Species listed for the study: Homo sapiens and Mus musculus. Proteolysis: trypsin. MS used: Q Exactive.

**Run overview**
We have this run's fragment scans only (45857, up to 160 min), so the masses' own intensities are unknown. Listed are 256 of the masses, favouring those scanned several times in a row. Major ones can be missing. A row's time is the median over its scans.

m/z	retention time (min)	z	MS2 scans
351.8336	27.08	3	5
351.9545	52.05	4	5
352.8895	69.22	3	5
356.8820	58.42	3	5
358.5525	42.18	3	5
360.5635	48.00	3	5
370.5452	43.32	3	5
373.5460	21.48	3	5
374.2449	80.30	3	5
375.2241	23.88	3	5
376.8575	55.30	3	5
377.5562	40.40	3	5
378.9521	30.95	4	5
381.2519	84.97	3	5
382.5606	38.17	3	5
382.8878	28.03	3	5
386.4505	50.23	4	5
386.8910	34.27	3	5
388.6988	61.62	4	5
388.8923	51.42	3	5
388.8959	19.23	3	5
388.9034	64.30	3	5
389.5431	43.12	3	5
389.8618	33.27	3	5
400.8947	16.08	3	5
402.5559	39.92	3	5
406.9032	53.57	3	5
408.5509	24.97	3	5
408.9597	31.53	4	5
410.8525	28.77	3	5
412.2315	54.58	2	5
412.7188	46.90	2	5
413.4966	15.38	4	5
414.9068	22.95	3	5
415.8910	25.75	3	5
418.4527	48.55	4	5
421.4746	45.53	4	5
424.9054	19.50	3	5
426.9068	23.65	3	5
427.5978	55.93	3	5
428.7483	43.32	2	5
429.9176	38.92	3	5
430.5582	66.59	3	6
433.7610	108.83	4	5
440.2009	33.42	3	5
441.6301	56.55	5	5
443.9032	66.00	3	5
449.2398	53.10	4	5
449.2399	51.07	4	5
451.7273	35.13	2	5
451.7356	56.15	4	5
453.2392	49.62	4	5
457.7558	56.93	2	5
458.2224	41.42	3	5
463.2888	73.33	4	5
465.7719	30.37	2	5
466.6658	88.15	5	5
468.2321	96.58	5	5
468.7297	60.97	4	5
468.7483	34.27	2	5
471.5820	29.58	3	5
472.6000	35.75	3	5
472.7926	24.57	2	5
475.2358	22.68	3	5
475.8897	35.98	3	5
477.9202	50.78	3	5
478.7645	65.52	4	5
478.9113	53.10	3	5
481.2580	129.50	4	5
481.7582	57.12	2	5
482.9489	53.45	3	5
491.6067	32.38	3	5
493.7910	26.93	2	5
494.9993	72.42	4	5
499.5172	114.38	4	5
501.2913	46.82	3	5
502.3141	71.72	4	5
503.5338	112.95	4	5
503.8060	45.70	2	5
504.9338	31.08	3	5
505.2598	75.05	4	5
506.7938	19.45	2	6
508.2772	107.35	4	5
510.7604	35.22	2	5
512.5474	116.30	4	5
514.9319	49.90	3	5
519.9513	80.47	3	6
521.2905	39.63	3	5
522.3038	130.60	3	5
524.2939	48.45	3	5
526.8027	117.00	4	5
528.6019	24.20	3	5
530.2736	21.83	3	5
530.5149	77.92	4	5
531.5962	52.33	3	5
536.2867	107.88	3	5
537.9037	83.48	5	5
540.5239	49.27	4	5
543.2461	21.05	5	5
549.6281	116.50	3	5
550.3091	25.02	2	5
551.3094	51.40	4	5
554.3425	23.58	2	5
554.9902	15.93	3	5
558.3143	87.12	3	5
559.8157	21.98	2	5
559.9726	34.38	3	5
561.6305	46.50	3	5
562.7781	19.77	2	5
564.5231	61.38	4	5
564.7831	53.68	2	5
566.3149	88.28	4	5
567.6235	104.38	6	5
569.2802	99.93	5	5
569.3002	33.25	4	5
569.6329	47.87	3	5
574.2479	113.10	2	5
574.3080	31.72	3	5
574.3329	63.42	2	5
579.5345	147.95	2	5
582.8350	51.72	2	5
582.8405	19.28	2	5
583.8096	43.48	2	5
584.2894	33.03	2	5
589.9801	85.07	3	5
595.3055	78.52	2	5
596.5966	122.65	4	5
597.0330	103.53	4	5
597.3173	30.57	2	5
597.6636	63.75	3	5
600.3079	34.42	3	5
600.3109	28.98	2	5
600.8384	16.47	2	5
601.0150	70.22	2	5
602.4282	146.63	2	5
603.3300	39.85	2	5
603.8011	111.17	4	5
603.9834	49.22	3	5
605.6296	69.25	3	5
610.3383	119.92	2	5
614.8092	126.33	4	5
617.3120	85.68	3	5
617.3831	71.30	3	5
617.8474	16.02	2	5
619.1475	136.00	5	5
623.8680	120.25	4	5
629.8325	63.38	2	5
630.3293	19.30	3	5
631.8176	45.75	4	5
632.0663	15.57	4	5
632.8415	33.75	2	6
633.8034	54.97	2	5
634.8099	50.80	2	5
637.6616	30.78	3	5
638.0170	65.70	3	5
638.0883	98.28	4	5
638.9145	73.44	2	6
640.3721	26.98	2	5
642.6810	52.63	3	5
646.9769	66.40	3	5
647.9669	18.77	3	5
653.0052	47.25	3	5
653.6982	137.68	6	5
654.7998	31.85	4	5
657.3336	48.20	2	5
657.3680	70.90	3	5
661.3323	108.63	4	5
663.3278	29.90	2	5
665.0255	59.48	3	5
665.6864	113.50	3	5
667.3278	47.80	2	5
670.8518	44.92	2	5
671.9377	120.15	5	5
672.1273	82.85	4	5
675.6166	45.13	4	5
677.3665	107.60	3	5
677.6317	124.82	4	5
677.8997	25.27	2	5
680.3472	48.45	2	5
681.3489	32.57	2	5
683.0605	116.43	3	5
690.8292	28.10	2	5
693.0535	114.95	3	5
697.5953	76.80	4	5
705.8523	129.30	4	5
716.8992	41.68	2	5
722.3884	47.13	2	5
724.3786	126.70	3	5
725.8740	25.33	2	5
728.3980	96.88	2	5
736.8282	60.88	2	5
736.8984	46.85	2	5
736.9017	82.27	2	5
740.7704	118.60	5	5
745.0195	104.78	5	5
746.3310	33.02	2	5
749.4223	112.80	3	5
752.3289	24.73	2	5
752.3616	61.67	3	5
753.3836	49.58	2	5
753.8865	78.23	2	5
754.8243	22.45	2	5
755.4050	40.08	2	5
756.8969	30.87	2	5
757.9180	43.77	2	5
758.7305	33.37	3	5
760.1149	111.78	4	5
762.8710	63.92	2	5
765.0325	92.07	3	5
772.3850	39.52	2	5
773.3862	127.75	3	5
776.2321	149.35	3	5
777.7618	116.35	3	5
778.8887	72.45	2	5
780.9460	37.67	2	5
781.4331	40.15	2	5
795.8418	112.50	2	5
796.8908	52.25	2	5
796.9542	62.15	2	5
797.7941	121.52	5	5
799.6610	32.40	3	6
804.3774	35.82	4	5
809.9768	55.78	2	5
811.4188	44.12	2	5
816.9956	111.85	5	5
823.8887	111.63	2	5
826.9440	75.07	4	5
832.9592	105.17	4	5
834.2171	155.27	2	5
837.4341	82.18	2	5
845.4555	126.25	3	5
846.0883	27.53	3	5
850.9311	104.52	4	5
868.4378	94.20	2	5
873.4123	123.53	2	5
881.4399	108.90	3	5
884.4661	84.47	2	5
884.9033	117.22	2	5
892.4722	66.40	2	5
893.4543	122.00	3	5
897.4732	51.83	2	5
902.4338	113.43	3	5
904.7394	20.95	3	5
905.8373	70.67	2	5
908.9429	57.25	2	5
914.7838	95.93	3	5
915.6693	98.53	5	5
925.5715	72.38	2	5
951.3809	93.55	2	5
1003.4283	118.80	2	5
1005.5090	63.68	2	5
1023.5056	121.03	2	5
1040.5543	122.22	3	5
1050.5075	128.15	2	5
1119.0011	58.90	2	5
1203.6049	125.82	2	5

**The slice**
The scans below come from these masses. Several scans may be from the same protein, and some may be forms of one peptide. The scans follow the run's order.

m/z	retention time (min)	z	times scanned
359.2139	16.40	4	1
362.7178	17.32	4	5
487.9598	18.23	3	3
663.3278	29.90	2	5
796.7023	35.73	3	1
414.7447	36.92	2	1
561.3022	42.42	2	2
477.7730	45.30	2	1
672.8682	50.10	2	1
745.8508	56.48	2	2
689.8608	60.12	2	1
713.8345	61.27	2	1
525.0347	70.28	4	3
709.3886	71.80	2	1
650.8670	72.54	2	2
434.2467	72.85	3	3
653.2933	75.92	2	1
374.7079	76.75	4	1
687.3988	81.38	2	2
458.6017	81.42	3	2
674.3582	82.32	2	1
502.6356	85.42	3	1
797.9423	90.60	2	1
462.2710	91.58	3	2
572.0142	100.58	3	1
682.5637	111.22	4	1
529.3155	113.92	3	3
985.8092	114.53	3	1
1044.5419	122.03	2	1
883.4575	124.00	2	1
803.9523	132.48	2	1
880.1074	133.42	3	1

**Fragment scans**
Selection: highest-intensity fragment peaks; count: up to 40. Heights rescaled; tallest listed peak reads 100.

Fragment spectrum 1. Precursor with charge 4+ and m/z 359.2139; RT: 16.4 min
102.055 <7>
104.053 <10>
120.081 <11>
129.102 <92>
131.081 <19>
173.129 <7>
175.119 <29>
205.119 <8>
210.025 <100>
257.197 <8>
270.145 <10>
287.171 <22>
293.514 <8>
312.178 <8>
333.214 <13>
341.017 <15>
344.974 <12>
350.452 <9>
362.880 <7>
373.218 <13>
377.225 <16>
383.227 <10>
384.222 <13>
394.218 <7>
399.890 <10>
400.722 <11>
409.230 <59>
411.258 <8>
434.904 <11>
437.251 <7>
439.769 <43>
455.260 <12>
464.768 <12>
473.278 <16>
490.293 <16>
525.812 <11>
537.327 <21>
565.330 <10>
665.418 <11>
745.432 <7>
Fragment assignments: y_3 = 409.230, y_8^2 = 439.769, y_1 = 175.119, b_3 = 287.171, y_4 = 537.327, y_9^2 = 490.293, b_4 = 384.222, y_5^2 = 333.214, b_5 = 455.260, y_10^2 = 525.812, y_5 = 665.418, b_3-17 = 270.145, y_11^3 = 383.227, y_11-18^2 = 565.330, y_2 = 312.178, y_8^3 = 293.514, y_3^2 = 205.119, y_7^2 = 411.258, int. KK = 257.197, b_5-18 = 437.251
Proposed sequence: KSAPATGGVKKPHR (high, 99%)
Protein: Histone H3.1 (H3C1, P68431) (or a close relative)

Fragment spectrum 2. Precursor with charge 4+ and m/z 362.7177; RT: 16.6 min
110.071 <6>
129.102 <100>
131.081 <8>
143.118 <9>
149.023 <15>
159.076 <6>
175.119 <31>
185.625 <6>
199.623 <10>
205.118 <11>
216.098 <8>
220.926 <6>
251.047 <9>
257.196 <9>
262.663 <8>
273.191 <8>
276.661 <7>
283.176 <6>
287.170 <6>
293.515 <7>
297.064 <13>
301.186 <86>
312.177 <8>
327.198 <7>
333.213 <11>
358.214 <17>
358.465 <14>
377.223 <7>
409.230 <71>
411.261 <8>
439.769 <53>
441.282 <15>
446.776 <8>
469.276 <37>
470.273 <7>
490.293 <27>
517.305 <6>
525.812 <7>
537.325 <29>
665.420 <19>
Against scan 1, the neutral mass is about 14.02 Da heavier. Recurring here: that scan's y_4, y_5, y_5^2, y_7^2, y_8^2, y_8^3, y_9^2 and y_10^2. Shifted by that mass: that scan's b_3 to 301.186, b_5 to 469.276.
Fragment assignments: b_3 = 301.186, y_3 = 409.230, y_8^2 = 439.769, b_5 = 469.276, y_1 = 175.119, y_4 = 537.325, y_9^2 = 490.293, y_5 = 665.420, precursor-18^4 = 358.214, a_5 = 441.282, precursor-17^4 = 358.465, y_5^2 = 333.213, y_3^2 = 205.118, b_4^2 = 199.623, int. KK = 257.196, y_7^2 = 411.261, y_2 = 312.177, int. SA-28 = 131.081, a_3 = 273.191, int. TGG = 216.098, y_10^2 = 525.812, y_8^3 = 293.515, y_9^3 = 327.198, b_6-18^2 = 276.661, immonium H = 110.071, b_3-18 = 283.176, int. SA = 159.076
Proposed sequence: K(+14.02)SAPATGGVKKPHR (medium, 75%)
Protein: Histone H3.1 (H3C1, P68431) (or a close relative), if the peptide is right

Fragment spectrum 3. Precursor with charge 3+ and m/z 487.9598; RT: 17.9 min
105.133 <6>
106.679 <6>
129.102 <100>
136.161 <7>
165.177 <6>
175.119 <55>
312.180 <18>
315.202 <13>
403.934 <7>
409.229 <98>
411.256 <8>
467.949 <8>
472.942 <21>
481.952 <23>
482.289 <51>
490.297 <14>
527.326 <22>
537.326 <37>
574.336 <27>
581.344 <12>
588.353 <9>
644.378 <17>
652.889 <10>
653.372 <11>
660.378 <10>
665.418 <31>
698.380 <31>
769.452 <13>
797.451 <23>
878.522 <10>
Fragment assignments: y_3 = 409.229, y_1 = 175.119, precursor-17^3 = 482.289, y_4 = 537.326, y_5 = 665.418, b_8 = 698.380, y_11^2 = 574.336, precursor-18^3 = 481.952, b_9 = 797.451, b_11^2 = 527.326, y_2 = 312.180, b_13^2 = 644.378, y_9^2 = 490.297, a_9 = 769.452, b_3 = 315.202, y_13^2 = 653.372, y_8 = 878.522, y_7^2 = 411.256
Proposed sequence: K(+28.03)SAPATGGVKKPHR (low, 50%); or (+28.03)-KSAPATGGVKKPHR (very low, 35%)
Positional isomers that this scan does not fully resolve.
Protein: Histone H3.1 (H3C1, P68431) (or a close relative)

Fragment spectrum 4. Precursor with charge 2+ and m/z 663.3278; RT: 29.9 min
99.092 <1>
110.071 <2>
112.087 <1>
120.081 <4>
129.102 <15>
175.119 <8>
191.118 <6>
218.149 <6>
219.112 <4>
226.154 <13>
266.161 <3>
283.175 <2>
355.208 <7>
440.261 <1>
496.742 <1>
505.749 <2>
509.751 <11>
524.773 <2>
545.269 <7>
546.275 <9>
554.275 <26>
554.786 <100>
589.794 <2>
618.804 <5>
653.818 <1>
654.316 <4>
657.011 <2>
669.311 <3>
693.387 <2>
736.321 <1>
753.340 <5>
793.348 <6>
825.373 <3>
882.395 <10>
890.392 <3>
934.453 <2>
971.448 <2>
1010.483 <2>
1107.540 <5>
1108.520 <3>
Fragment assignments: y_10^2 = 554.275, y_8 = 882.395, y_3 = 355.208, y_10-18^2 = 545.269, a_2 = 191.118, y_2 = 218.149, b_11^2 = 618.804, y_10 = 1107.540, precursor-18^2 = 654.316, immonium F = 120.081, b_2 = 219.112, y_7 = 825.373, y_11^2 = 589.794, immonium H = 110.071, b_9 = 971.448, y_9^2 = 505.749, y_9 = 1010.483, int. PKG = 283.175, int. PEEDHK = 736.321, y_9-18^2 = 496.742
Proposed sequence: FAPKGPEEDHKA (high, 99%)
Protein: Ubiquinol-cytochrome c reductase complex assembly factor 2 (UQCC2, Q9BRT2)

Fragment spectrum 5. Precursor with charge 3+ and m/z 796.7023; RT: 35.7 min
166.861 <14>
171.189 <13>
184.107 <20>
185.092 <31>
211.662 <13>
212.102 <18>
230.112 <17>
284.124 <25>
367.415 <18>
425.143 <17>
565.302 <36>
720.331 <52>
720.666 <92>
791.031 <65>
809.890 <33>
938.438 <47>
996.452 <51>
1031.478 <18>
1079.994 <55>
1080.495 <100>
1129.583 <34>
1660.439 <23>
Fragment assignments: y_22^2 isotope = 1080.495, y_22^3 isotope = 720.666, precursor-17^3 = 791.031, y_22^2 = 1079.994, y_22^3 = 720.331, y_19^2 = 938.438, y_11^2 = 565.302, y_11 = 1129.583, y_16^2 = 809.890, int. PAD = 284.124, y_21^2 = 1031.478, b_2-18 = 212.102, b_2 = 230.112
Proposed sequence: QTPADGEASGESEPAKGSEEAKGR (low, 60%)
Protein: Solute carrier family 12 member 2 (SLC12A2, P55011), if the peptide is right

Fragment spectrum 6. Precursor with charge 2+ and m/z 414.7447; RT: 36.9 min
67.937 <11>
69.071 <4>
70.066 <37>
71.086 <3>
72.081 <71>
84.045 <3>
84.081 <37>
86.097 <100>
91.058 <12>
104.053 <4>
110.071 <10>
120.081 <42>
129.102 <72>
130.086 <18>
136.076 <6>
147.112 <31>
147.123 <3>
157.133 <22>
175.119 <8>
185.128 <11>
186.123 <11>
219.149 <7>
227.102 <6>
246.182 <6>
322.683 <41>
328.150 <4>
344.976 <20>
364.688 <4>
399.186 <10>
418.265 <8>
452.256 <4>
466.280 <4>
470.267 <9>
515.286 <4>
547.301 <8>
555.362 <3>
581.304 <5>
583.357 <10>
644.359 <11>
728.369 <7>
Fragment assignments: immonium L/I = 86.097, y_1-18 = 129.102, immonium V = 72.081, y_6^2 = 322.683, immonium K-17 = 84.081, immonium P = 70.066, y_1 = 147.112, a_2 = 157.133, y_1-17 = 130.086, y_6 = 644.359, b_2 = 185.128, int. APET = 399.186, y_4 = 418.265, int. PE = 227.102, y_2 = 246.182, int. PET = 328.150, immonium E-18 = 84.045
Proposed sequence: IAPETAVK (high, 98%)
Protein: Mitochondrial adenyl nucleotide antiporter SLC25A24 (SLC25A24, Q6NUK1)

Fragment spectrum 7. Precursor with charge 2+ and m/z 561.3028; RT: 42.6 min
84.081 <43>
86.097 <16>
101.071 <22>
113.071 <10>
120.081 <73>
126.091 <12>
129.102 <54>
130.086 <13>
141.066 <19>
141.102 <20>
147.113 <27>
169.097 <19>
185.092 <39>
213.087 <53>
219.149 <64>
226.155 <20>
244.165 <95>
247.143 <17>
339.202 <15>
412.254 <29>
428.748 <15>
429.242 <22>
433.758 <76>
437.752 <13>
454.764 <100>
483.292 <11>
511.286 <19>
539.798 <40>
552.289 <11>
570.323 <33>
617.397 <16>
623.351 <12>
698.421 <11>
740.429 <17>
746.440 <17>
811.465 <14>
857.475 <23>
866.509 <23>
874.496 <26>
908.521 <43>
Fragment assignments: y_2 = 244.165, y_9^2 = 433.758, y_1-18 = 129.102, immonium K-17 = 84.081, y_6 = 570.323, y_4 = 412.254, y_1 = 147.113, y_9 = 866.509, y_2-18 = 226.155, b_1 = 141.066, y_1-17 = 130.086, y_5 = 483.292, y_7 = 698.421, precursor-18^2 = 552.289, a_1 = 113.071
Proposed sequence: (+43.01)-PDPAKSAPAPK (fairly high, 85%)
Protein: Histone H2B type 2-F (H2BC18, Q5QNW6) (or a close relative)

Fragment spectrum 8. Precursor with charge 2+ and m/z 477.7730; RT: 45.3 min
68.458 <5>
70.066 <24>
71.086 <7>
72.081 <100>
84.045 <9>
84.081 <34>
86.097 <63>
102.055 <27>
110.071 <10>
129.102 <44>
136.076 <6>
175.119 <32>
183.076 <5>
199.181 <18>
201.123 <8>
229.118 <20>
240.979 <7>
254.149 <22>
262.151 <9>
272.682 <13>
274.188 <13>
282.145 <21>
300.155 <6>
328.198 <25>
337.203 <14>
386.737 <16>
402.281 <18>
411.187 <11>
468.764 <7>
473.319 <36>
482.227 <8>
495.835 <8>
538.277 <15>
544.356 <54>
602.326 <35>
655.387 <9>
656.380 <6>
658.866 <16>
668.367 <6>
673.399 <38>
Fragment assignments: immonium V = 72.081, y_5 = 544.356, y_6 = 673.399, y_4 = 473.319, immonium K-17 = 84.081, y_1 = 175.119, immonium E = 102.055, y_6-18^2 = 328.198, a_3 = 254.149, b_3 = 282.145, int. VE = 229.118, y_3 = 402.281, y_7^2 = 386.737, y_6^2 = 337.203, y_2 = 274.188, y_5^2 = 272.682, b_4 = 411.187, a_1 = 84.045, y_6-18 = 655.387, int. VE-28 = 201.123, b_5 = 482.227, precursor-18^2 = 468.764, int. AVE = 300.155, b_2 = 183.076
Proposed sequence: (-17.03)-QAVEAAKVR (high, 99%)
Protein: Small ribosomal subunit protein mS22 (MRPS22, P82650)

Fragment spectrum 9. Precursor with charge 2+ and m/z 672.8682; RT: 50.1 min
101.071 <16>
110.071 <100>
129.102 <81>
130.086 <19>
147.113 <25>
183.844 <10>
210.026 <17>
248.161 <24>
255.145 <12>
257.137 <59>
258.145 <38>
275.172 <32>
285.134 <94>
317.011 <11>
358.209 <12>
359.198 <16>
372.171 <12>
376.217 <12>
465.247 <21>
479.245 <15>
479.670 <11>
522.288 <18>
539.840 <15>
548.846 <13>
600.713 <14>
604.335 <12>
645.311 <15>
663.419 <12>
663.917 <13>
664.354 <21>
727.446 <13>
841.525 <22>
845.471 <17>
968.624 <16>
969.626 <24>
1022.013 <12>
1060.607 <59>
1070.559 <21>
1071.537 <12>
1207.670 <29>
Fragment assignments: immonium H = 110.071, b_2 = 285.134, y_1-18 = 129.102, a_2 = 257.137, y_9 = 1060.607, y_2-17 = 258.145, y_2 = 275.172, y_10 = 1207.670, y_1 = 147.113, b_9 = 1070.559, precursor-17^2 = 664.354, y_1-17 = 130.086, y_9-17^2 = 522.288, y_7 = 845.471, immonium Q = 101.071, b_8^2 = 479.245, y_10^2 = 604.335, b_3 = 372.171
Proposed sequence: HFSKTNELLQK (high, 99%)
Protein: Uracil-DNA glycosylase (UNG, P13051)

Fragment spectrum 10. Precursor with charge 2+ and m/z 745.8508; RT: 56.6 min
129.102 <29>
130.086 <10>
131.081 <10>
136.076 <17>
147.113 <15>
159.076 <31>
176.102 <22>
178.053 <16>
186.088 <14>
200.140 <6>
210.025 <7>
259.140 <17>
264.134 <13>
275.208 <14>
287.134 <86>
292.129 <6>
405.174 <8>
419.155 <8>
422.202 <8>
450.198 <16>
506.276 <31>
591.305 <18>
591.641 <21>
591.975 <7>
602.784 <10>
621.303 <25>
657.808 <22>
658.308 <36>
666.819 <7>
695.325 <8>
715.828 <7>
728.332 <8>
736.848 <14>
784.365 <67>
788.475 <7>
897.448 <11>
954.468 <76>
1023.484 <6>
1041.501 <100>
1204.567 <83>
Fragment assignments: y_9 = 1041.501, b_3 = 287.134, y_10 = 1204.567, y_8 = 954.468, y_6 = 784.365, y_11-17^2 = 658.308, b_2 = 159.076, y_4 = 506.276, y_1-18 = 129.102, y_5 = 621.303, y_11-18^2 = 657.808, immonium Y = 136.076, a_3 = 259.140, b_4 = 450.198, y_1 = 147.113, int. GQ = 186.088, precursor-18^2 = 736.848, y_2 = 275.208, int. QY-28 = 264.134, y_7 = 897.448, a_2 = 131.081, y_1-17 = 130.086, y_10^2 = 602.784, a_4 = 422.202, y_12^2 = 695.325, y_11^2 = 666.819, y_9-18 = 1023.484, int. QY = 292.129, int. AK = 200.140
Proposed sequence: TGQYSGIYDC(+57.02)AKK (high, 99%)
Protein: Mitochondrial adenyl nucleotide antiporter SLC25A24 (SLC25A24, Q6NUK1)

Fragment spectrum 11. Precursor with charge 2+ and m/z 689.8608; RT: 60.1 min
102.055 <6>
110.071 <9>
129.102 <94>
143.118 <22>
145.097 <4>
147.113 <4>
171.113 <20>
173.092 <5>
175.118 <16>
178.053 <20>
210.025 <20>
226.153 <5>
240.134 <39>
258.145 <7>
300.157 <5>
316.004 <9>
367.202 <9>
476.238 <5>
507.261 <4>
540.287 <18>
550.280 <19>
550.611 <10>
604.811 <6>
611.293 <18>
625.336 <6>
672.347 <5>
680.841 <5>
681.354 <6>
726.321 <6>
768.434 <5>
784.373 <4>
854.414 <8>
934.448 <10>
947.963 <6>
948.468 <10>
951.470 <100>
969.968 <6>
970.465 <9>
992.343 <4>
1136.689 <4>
Fragment assignments: y_8 = 951.470, int. EK-18 = 240.134, a_2 = 143.118, b_2 = 171.113, y_9^2 = 540.287, y_5 = 611.293, y_1 = 175.118, y_8-17 = 934.448, y_7 = 854.414, int. EK = 258.145, y_6 = 726.321, immonium E = 102.055, y_10^2 = 604.811, precursor-17^2 = 681.354, b_3 = 300.157, y_8^2 = 476.238, b_7 = 768.434, int. KP = 226.153
Proposed sequence: GLEKPKDMGFTR (high, 99%)
Protein: Calcium uptake protein 1, mitochondrial (MICU1, Q9BPX6)

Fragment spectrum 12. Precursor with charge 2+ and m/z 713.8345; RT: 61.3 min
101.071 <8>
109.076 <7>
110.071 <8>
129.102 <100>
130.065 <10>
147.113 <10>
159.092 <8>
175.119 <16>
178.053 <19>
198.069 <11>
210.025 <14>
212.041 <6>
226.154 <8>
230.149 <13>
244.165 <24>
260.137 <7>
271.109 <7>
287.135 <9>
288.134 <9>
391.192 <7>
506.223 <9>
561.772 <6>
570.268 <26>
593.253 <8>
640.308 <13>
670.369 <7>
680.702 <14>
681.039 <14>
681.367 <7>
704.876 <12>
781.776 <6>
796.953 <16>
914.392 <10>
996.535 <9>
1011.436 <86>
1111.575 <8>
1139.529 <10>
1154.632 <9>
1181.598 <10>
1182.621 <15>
Fragment assignments: y_9 = 1011.436, y_10^2 = 570.268, y_1 = 175.119, y_8 = 914.392, y_10 = 1139.529, y_2-17 = 287.135, y_4 = 506.223, b_2 = 288.134, y_5 = 593.253, immonium W = 159.092, a_2 = 260.137, y_3 = 391.192
Proposed sequence: WTKPSSFSDSER (high, 99%)
Protein: LEM domain-containing protein 2 (LEMD2, Q8NC56)

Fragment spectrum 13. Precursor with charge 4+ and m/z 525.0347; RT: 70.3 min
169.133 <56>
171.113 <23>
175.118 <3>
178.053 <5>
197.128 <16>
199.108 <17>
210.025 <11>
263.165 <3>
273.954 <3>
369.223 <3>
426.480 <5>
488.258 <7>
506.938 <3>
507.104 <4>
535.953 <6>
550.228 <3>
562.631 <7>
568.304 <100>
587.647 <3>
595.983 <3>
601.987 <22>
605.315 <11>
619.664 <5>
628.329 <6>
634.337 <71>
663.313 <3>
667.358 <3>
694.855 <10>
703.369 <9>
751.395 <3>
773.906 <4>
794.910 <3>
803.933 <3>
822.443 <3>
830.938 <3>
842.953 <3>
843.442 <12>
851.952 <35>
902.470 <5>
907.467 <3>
Fragment assignments: none made
Proposed sequence: unknown

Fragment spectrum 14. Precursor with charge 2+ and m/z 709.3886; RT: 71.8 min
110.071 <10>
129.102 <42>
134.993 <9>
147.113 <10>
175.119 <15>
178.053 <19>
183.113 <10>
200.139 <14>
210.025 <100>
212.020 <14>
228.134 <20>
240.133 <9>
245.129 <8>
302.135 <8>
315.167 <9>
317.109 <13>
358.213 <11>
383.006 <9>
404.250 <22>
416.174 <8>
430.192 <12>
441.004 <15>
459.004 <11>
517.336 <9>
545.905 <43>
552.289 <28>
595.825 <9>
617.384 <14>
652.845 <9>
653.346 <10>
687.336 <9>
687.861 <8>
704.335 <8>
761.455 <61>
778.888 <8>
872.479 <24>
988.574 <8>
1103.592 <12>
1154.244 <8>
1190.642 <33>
Fragment assignments: y_6 = 761.455, y_1-18 = 129.102, y_10 = 1190.642, y_7-17 = 872.479, y_3 = 404.250, b_2 = 228.134, a_2 = 200.139, int. NSD = 317.109, b_4 = 430.192, int. PFI = 358.213, y_1 = 147.113, y_11^2 isotope = 653.346, b_3 = 315.167, y_11^2 = 652.845, y_10^2 = 595.825, y_4 = 517.336, int. NSDV = 416.174, y_8 = 988.574, int. SDV = 302.135
Proposed sequence: INSDVQPFIKEK (high, 99%)
Protein: All trans-polyprenyl-diphosphate synthase PDSS2 (PDSS2, Q86YH6)

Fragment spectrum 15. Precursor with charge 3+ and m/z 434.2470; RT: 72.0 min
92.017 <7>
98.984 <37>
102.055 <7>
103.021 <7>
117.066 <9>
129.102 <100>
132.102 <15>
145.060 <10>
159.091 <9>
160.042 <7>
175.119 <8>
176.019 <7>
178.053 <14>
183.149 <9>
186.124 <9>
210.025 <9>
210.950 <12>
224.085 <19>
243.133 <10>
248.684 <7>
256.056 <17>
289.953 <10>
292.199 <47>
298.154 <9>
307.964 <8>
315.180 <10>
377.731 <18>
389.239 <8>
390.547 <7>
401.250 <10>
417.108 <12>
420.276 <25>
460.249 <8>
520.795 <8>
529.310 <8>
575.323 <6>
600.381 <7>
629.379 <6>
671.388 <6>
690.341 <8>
Fragment assignments: y_1 = 132.102, b_4 = 401.250, y_2-18 = 243.133, b_2 = 145.060, a_2 = 117.066, immonium W = 159.091, y_3 = 389.239, b_9^2 = 520.795, y_5 = 690.341, immonium E = 102.055, y_4 = 575.323
Proposed sequence: SGKKPIDWKEL (high, 99%)
Protein: Uracil-DNA glycosylase (UNG, P13051)

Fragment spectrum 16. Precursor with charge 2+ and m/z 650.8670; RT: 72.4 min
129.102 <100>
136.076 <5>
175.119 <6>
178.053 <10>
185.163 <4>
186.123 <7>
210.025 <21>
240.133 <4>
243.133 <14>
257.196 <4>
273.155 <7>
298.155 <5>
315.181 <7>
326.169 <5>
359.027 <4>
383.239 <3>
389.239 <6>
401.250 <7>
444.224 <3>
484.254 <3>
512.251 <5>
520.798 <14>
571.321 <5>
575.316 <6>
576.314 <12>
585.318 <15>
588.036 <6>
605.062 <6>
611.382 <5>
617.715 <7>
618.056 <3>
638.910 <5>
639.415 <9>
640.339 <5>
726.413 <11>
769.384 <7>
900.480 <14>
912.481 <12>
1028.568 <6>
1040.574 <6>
The same neutral mass as scan 15, in a different charge state and at about the same time. Shared peaks include that scan's b_4, b_9^2, y_3 and y_4.
Fragment assignments: b_10^2 = 585.318, y_2-18 = 243.133, y_7 = 900.480, b_9^2 = 520.798, b_8 = 912.481, b_10-18^2 = 576.314, b_7 = 726.413, int. PIDWKE = 769.384, b_3 = 273.155, b_4 = 401.250, b_9 = 1040.574, y_4 = 575.316, y_3 = 389.239, y_8 = 1028.568, int. PIDW = 512.251, b_6 = 611.382, int. PIDWK = 640.339, int. PID = 326.169, int. WKE = 444.224, b_4-18 = 383.239
Proposed sequence: SGKKPIDWKEL (high, 99%)
Protein: Uracil-DNA glycosylase (UNG, P13051)

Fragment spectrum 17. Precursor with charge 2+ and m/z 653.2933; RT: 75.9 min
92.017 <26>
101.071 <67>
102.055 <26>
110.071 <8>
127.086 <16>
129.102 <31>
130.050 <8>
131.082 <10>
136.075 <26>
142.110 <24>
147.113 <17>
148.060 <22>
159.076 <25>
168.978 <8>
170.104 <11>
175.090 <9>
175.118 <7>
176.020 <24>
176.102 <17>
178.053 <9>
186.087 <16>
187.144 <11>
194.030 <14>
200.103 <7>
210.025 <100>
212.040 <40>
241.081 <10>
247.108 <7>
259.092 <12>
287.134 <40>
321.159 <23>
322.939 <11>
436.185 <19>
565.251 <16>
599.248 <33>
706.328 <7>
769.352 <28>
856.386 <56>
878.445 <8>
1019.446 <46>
Relative to scan 10, the neutral mass is about 185.12 Da lighter. The peaks in common include that scan's b_2, b_3 and y_1. Moved by the same mass: that scan's y_4 to 321.159 (y_3 here), y_5 to 436.185 (y_4 here), y_6 to 599.248 (y_5 here), y_8 to 769.352 (y_7 here), y_9 to 856.386 (y_8 here).
Fragment assignments: immonium Q = 101.071, y_8 = 856.386, y_9 = 1019.446, b_3 = 287.134, y_5 = 599.248, y_1-18 = 129.102, y_7 = 769.352, immonium Y = 136.075, b_2 = 159.076, y_3 = 321.159, y_4 = 436.185, y_1 = 147.113, y_10-18^2 = 565.251, a_2 = 131.082
Proposed sequence: TGQYSGIYDCAK (high, 99%)
Protein: Mitochondrial adenyl nucleotide antiporter SLC25A24 (SLC25A24, Q6NUK1)

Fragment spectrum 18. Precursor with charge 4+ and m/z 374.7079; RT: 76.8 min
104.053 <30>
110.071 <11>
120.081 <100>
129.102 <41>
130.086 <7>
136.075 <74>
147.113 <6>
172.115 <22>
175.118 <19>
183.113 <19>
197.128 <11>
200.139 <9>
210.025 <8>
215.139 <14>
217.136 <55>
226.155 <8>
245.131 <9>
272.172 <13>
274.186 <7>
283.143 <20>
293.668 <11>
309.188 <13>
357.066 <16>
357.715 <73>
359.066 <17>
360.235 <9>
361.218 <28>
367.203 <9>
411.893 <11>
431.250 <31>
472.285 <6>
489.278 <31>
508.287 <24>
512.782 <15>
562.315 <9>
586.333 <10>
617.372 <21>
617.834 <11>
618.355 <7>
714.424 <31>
Fragment assignments: immonium F = 120.081, immonium Y = 136.075, y_6^2 = 357.715, a_2 = 217.136, y_1-18 = 129.102, y_7^2 = 431.250, y_4 = 489.278, y_6 = 714.424, immonium M = 104.053, y_5 = 617.372, y_8^2 = 512.782, y_5^2 = 309.188, y_10-17^2 = 617.834, y_3 = 360.235, b_2 = 245.131, y_9^2 = 562.315, int. PK = 226.155, y_1-17 = 130.086, y_1 = 147.113
Proposed sequence: MIQVYFPKEGRK (high, 99%)
Protein: Small ribosomal subunit protein mS22 (MRPS22, P82650)

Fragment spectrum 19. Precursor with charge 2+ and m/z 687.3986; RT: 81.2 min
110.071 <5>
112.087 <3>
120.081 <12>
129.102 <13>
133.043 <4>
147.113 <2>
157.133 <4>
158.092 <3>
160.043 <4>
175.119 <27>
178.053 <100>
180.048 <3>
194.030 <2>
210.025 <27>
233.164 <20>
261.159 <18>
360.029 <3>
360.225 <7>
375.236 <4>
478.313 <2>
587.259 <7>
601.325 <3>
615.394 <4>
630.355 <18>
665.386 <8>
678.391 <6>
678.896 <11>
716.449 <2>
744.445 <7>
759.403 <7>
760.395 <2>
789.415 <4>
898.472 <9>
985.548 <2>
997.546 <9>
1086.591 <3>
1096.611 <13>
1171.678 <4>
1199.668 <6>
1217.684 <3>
Fragment assignments: y_1 = 175.119, a_2 = 233.164, y_6 = 630.355, b_2 = 261.159, y_10-17 = 1096.611, immonium F = 120.081, precursor-17^2 = 678.896, y_9-17 = 997.546, y_8-17 = 898.472, b_6 = 744.445, y_7 = 759.403, b_3 = 360.225, precursor-18^2 = 678.391, b_11 = 1199.668, a_11 = 1171.678, b_5 = 615.394, y_1-17 = 158.092, b_10 = 1086.591, immonium R-17 = 112.087, b_9 = 985.548
Proposed sequence: FIVVREPSGTLR (high, 99%)
Protein: Small ribosomal subunit protein mS22 (MRPS22, P82650)

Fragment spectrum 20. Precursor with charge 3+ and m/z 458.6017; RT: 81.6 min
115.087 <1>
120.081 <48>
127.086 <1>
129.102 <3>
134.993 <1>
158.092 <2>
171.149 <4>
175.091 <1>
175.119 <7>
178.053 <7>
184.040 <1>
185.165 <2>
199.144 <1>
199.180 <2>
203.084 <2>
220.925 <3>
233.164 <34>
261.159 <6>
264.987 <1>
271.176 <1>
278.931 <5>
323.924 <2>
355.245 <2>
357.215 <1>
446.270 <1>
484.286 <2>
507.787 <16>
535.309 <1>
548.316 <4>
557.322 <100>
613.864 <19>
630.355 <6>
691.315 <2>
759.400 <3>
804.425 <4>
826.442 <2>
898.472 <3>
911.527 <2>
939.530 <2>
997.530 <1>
The same neutral mass as scan 19, at another charge and at about the same time. The peaks in common include that scan's b_2, y_1, y_6 and y_7.
Fragment assignments: y_10^2 = 557.322, immonium F = 120.081, a_2 = 233.164, y_11^2 = 613.864, y_9^2 = 507.787, y_1 = 175.119, y_6 = 630.355, b_2 = 261.159, int. VV-28 = 171.149, y_10-18^2 = 548.316, y_8-17 = 898.472, y_7 = 759.400, int. VVRE = 484.286, y_1-17 = 158.092, int. VVR = 355.245, y_2-17 = 271.176, int. VV = 199.144, y_4 = 446.270
Proposed sequence: FIVVREPSGTLR (high, 99%)
Protein: Small ribosomal subunit protein mS22 (MRPS22, P82650)

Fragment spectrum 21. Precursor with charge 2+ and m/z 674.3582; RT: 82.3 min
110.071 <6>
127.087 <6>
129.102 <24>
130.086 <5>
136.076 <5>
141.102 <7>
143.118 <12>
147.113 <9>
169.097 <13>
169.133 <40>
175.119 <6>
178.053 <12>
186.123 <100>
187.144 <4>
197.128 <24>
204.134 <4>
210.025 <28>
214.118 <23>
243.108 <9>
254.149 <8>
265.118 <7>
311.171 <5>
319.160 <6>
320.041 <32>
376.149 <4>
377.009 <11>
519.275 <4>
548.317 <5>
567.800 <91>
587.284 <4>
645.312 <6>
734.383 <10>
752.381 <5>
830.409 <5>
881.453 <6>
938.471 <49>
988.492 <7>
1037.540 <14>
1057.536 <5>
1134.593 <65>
Fragment assignments: a_2 = 186.123, y_10^2 = 567.800, y_10 = 1134.593, y_8 = 938.471, int. VP-28 = 169.133, y_1-18 = 129.102, int. VP = 197.128, b_2 = 214.118, y_9 = 1037.540, y_6 = 734.383, y_1 = 147.113, int. PVG = 254.149, y_7 = 881.453, b_3 = 311.171, y_4 = 548.317, y_1-17 = 130.086, int. PVGFGE = 587.284, y_9^2 = 519.275
Proposed sequence: NVPVGFGESWKK (high, 99%)
Protein: Uracil-DNA glycosylase (UNG, P13051)

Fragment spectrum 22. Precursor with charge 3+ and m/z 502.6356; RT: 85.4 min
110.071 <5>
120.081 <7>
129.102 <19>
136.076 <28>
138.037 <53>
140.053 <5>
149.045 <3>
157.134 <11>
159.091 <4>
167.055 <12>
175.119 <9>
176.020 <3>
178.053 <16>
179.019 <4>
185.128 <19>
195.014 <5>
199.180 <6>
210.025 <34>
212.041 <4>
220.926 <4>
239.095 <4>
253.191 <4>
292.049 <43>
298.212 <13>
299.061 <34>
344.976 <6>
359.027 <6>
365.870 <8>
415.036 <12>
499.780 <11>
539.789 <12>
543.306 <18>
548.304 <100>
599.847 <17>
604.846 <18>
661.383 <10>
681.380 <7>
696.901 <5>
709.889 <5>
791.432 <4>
Fragment assignments: y_11^2 = 548.304, b_2 = 185.128, y_12^2 = 604.846, b_3 = 298.212, y_11-17^2 = 539.789, a_2 = 157.134, y_10^2 = 499.780, y_13^2 = 661.383, y_1 = 175.119, y_14^2 = 696.901
Proposed sequence: LAIIPGGGGTQRLPR (fairly high, 90%)
Protein: Methylglutaconyl-CoA hydratase, mitochondrial (AUH, Q13825)

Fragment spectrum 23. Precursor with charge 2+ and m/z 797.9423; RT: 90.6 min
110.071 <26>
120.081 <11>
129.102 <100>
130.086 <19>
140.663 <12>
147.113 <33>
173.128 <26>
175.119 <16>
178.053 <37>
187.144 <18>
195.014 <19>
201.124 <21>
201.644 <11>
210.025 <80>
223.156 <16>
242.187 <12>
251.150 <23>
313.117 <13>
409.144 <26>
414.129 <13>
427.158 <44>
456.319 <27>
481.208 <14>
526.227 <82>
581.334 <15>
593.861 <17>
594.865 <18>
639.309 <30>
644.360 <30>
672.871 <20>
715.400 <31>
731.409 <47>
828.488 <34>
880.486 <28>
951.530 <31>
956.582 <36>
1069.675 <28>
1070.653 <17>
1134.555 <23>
Compared with scan 6, the neutral mass is about 766.40 Da heavier. The peaks in common include that scan's y_1 and y_6. Moved by the same mass: scan 6's b_2 to 951.530 (b_10 here).
Fragment assignments: y_1-18 = 129.102, b_6 = 526.227, b_5 = 427.158, y_9 = 956.582, y_8 = 828.488, y_1 = 147.113, y_7 = 715.400, b_10 = 951.530, y_6 = 644.360, b_7 = 639.309, b_9 = 880.486, y_10 = 1069.675, b_5-18 = 409.144, y_1-17 = 130.086, b_4 = 313.117, int. IK = 242.187
Proposed sequence: GN(-17.03)GTNVIKIAPETAVK (low, 55%); or GNGTN(-17.03)VIKIAPETAVK (very low, 15%)
Positional isomers that this scan does not fully resolve.
Protein: Mitochondrial adenyl nucleotide antiporter SLC25A24 (SLC25A24, Q6NUK1), if the peptide is right

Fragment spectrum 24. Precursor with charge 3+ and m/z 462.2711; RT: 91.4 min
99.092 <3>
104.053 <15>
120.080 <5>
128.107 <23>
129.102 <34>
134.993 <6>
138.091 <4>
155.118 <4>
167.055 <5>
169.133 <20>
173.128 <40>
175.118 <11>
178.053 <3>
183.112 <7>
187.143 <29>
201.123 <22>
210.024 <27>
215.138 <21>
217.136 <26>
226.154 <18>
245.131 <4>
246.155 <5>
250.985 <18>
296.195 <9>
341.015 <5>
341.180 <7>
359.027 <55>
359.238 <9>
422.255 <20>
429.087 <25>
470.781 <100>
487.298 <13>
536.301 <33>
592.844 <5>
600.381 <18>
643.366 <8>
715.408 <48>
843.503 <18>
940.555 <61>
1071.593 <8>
Fragment assignments: y_8^2 = 470.781, y_8 = 940.555, y_6 = 715.408, a_2 = 173.128, y_9^2 = 536.301, int. TI-28 = 187.143, int. IM-28 = 217.136, b_2 = 201.123, int. TI = 215.138, y_7^2 = 422.255, y_7 = 843.503, y_5 = 600.381, int. PK = 226.154, immonium M = 104.053, y_4 = 487.298, y_1 = 175.118, b_3-18 = 296.195, y_3 = 359.238, y_9 = 1071.593, y_11^2 = 643.366, b_2-18 = 183.112, int. PKD = 341.180, y_2 = 246.155, y_10^2 = 592.844, int. IM = 245.131
Proposed sequence: VTIMPKDIQLAR (high, 99%)
Protein: Histone H3.1 (H3C1, P68431) (or a close relative)

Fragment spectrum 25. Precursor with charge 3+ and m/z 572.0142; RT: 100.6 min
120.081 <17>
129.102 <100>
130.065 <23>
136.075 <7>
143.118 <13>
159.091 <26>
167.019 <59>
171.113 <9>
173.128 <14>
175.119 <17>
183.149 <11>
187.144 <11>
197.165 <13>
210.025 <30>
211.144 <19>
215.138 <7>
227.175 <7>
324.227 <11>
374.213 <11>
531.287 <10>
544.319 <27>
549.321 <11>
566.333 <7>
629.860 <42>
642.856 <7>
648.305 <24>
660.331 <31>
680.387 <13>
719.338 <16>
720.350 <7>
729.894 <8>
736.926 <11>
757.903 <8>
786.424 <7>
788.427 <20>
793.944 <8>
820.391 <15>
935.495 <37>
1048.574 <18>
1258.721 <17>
Fragment assignments: y_10^2 = 629.860, y_7 = 935.495, y_5 = 660.331, y_6 = 788.427, y_8 = 1048.574, y_1 = 175.119, y_10 = 1258.721, immonium F = 120.081, y_11^2 = 680.387, int. PII = 324.227, y_12^2 = 736.926, y_4 = 531.287, precursor-17^3 = 566.333
Proposed sequence: KILTPIIFKEENLR (high, 99%)
Protein: Small ribosomal subunit protein mS22 (MRPS22, P82650)

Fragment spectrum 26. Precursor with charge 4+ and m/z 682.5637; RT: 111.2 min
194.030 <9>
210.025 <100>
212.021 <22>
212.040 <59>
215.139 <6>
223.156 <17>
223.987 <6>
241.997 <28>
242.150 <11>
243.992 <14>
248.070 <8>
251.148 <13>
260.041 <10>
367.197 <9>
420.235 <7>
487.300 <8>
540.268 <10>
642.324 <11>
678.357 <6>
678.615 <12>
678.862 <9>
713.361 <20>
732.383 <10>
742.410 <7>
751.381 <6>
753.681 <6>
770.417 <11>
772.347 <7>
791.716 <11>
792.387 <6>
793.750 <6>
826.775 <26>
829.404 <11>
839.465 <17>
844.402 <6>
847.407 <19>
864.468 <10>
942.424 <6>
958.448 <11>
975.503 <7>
Fragment assignments: y_6 = 713.361, y_5 = 642.324, y_8 = 958.448, y_3 = 367.197, b_2 = 248.070, y_7 = 844.402, b_17^2 = 942.424
Proposed sequence: SC(+57.02)QAAMELAKHDAEVQNMAFQYGK (fairly high, 90%)
Protein: All trans-polyprenyl-diphosphate synthase PDSS2 (PDSS2, Q86YH6)

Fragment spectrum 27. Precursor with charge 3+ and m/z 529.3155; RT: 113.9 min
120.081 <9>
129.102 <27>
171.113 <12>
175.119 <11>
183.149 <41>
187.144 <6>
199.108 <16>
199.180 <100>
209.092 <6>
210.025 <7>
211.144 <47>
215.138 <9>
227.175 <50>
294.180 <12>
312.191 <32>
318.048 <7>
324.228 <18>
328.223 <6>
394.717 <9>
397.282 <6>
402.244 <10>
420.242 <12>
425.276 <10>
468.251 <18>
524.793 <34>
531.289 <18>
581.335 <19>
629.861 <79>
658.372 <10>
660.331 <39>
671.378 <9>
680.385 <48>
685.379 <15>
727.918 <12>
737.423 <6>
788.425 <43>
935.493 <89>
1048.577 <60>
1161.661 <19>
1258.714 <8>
Against scan 25, this peptide measures about 128.10 Da lighter. Shared peaks include scan 25's y_4, y_5, y_6, y_7, y_8, y_10, y_10^2 and y_11^2.
Fragment assignments: a_2 = 199.180, y_7 = 935.493, y_10^2 = 629.861, y_8 = 1048.577, b_2 = 227.175, y_11^2 = 680.385, int. PI = 211.144, y_6 = 788.425, int. PI-28 = 183.149, y_5 = 660.331, y_8^2 = 524.793, int. LTP = 312.191, y_9^2 = 581.335, y_9 = 1161.661, int. PII = 324.228, y_7^2 = 468.251, y_4 = 531.289, int. TP = 199.108, int. LTP-18 = 294.180, y_12-18^2 = 727.918, y_10^3 = 420.242, int. TP-28 = 171.113, y_1 = 175.119, b_4 = 425.276, y_3 = 402.244, immonium F = 120.081, int. LT = 215.138, y_11-18^2 = 671.378, y_6^2 = 394.717, y_10 = 1258.714, int. LT-28 = 187.144, a_4 = 397.282, b_3 = 328.223
Proposed sequence: ILTPIIFKEENLR (high, 99%)
Protein: Small ribosomal subunit protein mS22 (MRPS22, P82650)

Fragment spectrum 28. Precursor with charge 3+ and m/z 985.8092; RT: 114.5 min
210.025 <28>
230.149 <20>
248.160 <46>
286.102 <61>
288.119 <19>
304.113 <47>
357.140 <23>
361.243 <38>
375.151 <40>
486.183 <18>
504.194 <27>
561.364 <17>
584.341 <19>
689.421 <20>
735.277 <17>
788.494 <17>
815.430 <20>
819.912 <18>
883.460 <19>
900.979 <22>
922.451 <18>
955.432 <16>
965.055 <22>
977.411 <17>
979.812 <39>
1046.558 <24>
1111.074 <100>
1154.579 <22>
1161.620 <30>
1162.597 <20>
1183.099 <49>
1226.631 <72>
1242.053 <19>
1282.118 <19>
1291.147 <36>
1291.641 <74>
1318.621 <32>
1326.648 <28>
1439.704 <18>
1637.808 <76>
Fragment assignments: y_14 = 1637.808, y_2 = 248.160, precursor-18^3 = 979.812, y_3 = 361.243, b_13 = 1318.621, y_10 = 1161.620, y_9 = 1046.558, y_6 = 689.421, y_20^2 = 1162.597, y_2-18 = 230.149, y_15^2 = 883.460, b_3 = 288.119, y_12 = 1439.704, y_5 = 561.364, y_7 = 788.494, b_18^2 = 955.432
Proposed sequence: SEAAESGSP(+15.99)ETKKPTFMDEEVQSILTK (fairly high, 85%)
Protein: Small ribosomal subunit protein mS22 (MRPS22, P82650)

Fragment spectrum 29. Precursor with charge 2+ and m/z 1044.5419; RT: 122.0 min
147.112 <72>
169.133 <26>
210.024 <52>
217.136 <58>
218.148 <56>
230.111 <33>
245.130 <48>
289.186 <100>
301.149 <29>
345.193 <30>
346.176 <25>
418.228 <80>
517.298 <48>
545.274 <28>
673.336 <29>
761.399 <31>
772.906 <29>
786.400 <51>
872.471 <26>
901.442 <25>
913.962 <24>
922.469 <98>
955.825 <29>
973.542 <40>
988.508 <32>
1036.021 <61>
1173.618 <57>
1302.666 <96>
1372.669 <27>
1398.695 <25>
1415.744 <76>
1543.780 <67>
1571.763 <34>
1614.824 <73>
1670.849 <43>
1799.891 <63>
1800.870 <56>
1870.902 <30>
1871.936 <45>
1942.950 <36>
Fragment assignments: y_3 = 289.186, y_17^2 = 922.469, y_12 = 1302.666, y_4 = 418.228, y_13 = 1415.744, y_15 = 1614.824, y_1 = 147.112, y_14 = 1543.780, b_16 = 1799.891, precursor-17^2 = 1036.021, a_2 = 217.136, y_11 = 1173.618, y_2 = 218.148, b_14^2 = 786.400, b_2 = 245.130, y_5 = 517.298, b_15 = 1670.849, y_9 = 973.542, b_14 = 1571.763, int. TQ = 230.111, b_17 = 1870.902, int. TQA = 301.149, b_6 = 673.336, b_5 = 545.274, b_12 = 1372.669, y_13-17 = 1398.695, b_3 = 346.176, y_17-17^2 = 913.962
Proposed sequence: LMTQAQLEEATRQAVEAAK (high, 99%)
Protein: Small ribosomal subunit protein mS22 (MRPS22, P82650)

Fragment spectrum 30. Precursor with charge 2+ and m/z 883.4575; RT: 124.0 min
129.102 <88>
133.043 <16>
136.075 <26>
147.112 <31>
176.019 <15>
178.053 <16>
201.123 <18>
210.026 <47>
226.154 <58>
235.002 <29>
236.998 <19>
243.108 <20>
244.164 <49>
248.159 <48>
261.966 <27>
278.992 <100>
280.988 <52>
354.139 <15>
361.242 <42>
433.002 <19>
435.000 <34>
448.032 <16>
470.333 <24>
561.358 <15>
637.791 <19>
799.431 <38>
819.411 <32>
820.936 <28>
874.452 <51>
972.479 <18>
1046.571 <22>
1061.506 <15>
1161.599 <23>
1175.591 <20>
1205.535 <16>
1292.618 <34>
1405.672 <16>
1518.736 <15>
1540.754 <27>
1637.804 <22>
Compared with scan 28, the neutral mass is about 1189.51 Da lighter. Shared peaks include that scan's y_2, y_3, y_5, y_9, y_10 and y_14.
Fragment assignments: y_1-18 = 129.102, b_2 = 226.154, precursor-18^2 = 874.452, y_2 = 248.159, y_3 = 361.242, y_11 = 1292.618, y_14^2 = 819.411, y_1 = 147.112, y_13 = 1540.754, y_10 = 1161.599, y_14 = 1637.804, y_9 = 1046.571, b_11-18^2 = 637.791, b_10 = 1205.535, b_12 = 1405.672, y_5 = 561.358, b_13 = 1518.736
Proposed sequence: KPTFMDEEVQSILTK (high, 99%)
Protein: Small ribosomal subunit protein mS22 (MRPS22, P82650)

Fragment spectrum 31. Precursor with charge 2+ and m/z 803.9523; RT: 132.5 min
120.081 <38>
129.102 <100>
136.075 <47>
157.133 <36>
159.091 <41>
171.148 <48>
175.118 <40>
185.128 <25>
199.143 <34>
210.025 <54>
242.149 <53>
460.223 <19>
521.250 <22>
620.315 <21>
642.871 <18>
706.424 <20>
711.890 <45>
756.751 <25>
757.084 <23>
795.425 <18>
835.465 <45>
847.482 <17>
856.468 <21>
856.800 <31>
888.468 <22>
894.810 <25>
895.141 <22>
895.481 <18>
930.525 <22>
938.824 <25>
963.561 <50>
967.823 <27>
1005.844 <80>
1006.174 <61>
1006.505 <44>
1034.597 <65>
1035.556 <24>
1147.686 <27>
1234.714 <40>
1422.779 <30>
Fragment assignments: y_9 = 1034.597, b_3 = 242.149, y_8 = 963.561, y_13^2 = 711.890, y_7 = 835.465, y_1 = 175.118, y_11 = 1234.714, immonium F = 120.081, a_2 = 157.133, y_13 = 1422.779, y_10 = 1147.686, b_2 = 185.128, y_6 = 706.424, b_5 = 460.223
Proposed sequence: AIGMSLAKELIFSAR (high, 99%)
Protein: Methylglutaconyl-CoA hydratase, mitochondrial (AUH, Q13825)

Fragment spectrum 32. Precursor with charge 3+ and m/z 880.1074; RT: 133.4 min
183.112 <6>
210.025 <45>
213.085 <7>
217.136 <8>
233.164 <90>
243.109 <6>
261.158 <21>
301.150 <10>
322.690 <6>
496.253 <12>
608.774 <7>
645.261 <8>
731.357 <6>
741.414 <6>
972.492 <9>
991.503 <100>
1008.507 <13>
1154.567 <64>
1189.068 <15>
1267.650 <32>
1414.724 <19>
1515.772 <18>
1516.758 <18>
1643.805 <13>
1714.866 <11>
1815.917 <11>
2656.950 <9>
Fragment assignments: y_8 = 991.503, a_2 = 233.164, y_9 = 1154.567, y_10 = 1267.650, b_2 = 261.158, y_11 = 1414.724, y_12 = 1515.772, y_22^2 = 1189.068, y_13 = 1643.805, y_8^2 = 496.253, y_15 = 1815.917, y_14 = 1714.866, int. TAQ = 301.150, y_17^2 = 972.492
Proposed sequence: FISGSMAGATAQTFIYPMEVMKTR picked at isotope +1 (fairly high, 90%)
Protein: Mitochondrial adenyl nucleotide antiporter SLC25A24 (SLC25A24, Q6NUK1)

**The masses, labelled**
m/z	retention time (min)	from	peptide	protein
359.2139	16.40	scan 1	KSAPATGGVKKPHR	H3C1 (or a close relative)
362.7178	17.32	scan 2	K(+14.02)SAPATGGVKKPHR (uncertain)	H3C1 (or a close relative), if the peptide is right
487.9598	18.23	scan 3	K(+28.03)SAPATGGVKKPHR (site uncertain)	H3C1 (or a close relative)
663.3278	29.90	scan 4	FAPKGPEEDHKA	UQCC2
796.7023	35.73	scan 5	QTPADGEASGESEPAKGSEEAKGR (uncertain)	SLC12A2, if the peptide is right
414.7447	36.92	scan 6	IAPETAVK	SLC25A24
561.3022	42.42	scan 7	(+43.01)-PDPAKSAPAPK	H2BC18 (or a close relative)
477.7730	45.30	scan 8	(-17.03)-QAVEAAKVR	MRPS22
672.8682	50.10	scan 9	HFSKTNELLQK	UNG
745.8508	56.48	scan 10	TGQYSGIYDC(+57.02)AKK	SLC25A24
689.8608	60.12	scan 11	GLEKPKDMGFTR	MICU1
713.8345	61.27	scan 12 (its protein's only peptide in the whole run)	WTKPSSFSDSER	LEMD2 (rests on one peptide)
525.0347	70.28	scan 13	no label	-
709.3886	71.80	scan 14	INSDVQPFIKEK	PDSS2
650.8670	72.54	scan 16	SGKKPIDWKEL	UNG
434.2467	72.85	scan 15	SGKKPIDWKEL	UNG
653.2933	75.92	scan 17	TGQYSGIYDCAK	SLC25A24
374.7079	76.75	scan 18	MIQVYFPKEGRK	MRPS22
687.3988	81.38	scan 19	FIVVREPSGTLR	MRPS22
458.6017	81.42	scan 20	FIVVREPSGTLR	MRPS22
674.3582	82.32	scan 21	NVPVGFGESWKK	UNG
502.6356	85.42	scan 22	LAIIPGGGGTQRLPR	AUH
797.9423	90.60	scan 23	GN(-17.03)GTNVIKIAPETAVK (uncertain)	SLC25A24, if the peptide is right
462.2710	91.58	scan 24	VTIMPKDIQLAR	H3C1 (or a close relative)
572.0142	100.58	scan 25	KILTPIIFKEENLR	MRPS22
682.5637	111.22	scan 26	SC(+57.02)QAAMELAKHDAEVQNMAFQYGK	PDSS2
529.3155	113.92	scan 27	ILTPIIFKEENLR	MRPS22
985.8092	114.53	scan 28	SEAAESGSP(+15.99)ETKKPTFMDEEVQSILTK	MRPS22
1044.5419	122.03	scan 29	LMTQAQLEEATRQAVEAAK	MRPS22
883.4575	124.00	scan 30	KPTFMDEEVQSILTK	MRPS22
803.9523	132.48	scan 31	AIGMSLAKELIFSAR	AUH
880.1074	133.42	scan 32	FISGSMAGATAQTFIYPMEVMKTR picked at isotope +1	SLC25A24

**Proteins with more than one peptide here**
- Scans 1, 3 and 24: 2 peptides of Histone H3.1 (H3C1, P68431). These scans cover residues 28-41 and 118-129 of its 136 residues. Each could also come from a close relative. Scan 2 may belong here too.
- Scans 6, 10, 17 and 32: 4 peptides of Mitochondrial adenyl nucleotide antiporter SLC25A24 (SLC25A24, Q6NUK1). These scans cover residues 261-268, 292-315 and 321-333 of its 477 residues. Scan 23 may belong here too.
- Scans 8, 18, 19, 20, 25, 27, 28, 29 and 30: 8 peptides of Small ribosomal subunit protein mS22 (MRPS22, P82650). These scans cover residues 55-81, 105-125, 171-182 and 192-216 of its 360 residues.
- Scans 9, 15, 16 and 21: 3 peptides of Uracil-DNA glycosylase (UNG, P13051). These scans cover residues 89-100 and 292-313 of its 313 residues.
- Scans 14 and 26: 2 peptides of All trans-polyprenyl-diphosphate synthase PDSS2 (PDSS2, Q86YH6). These scans cover residues 262-285 and 293-304 of its 399 residues.
- Scans 22 and 31: 2 peptides of Methylglutaconyl-CoA hydratase, mitochondrial (AUH, Q13825). These scans cover residues 212-241 of its 339 residues.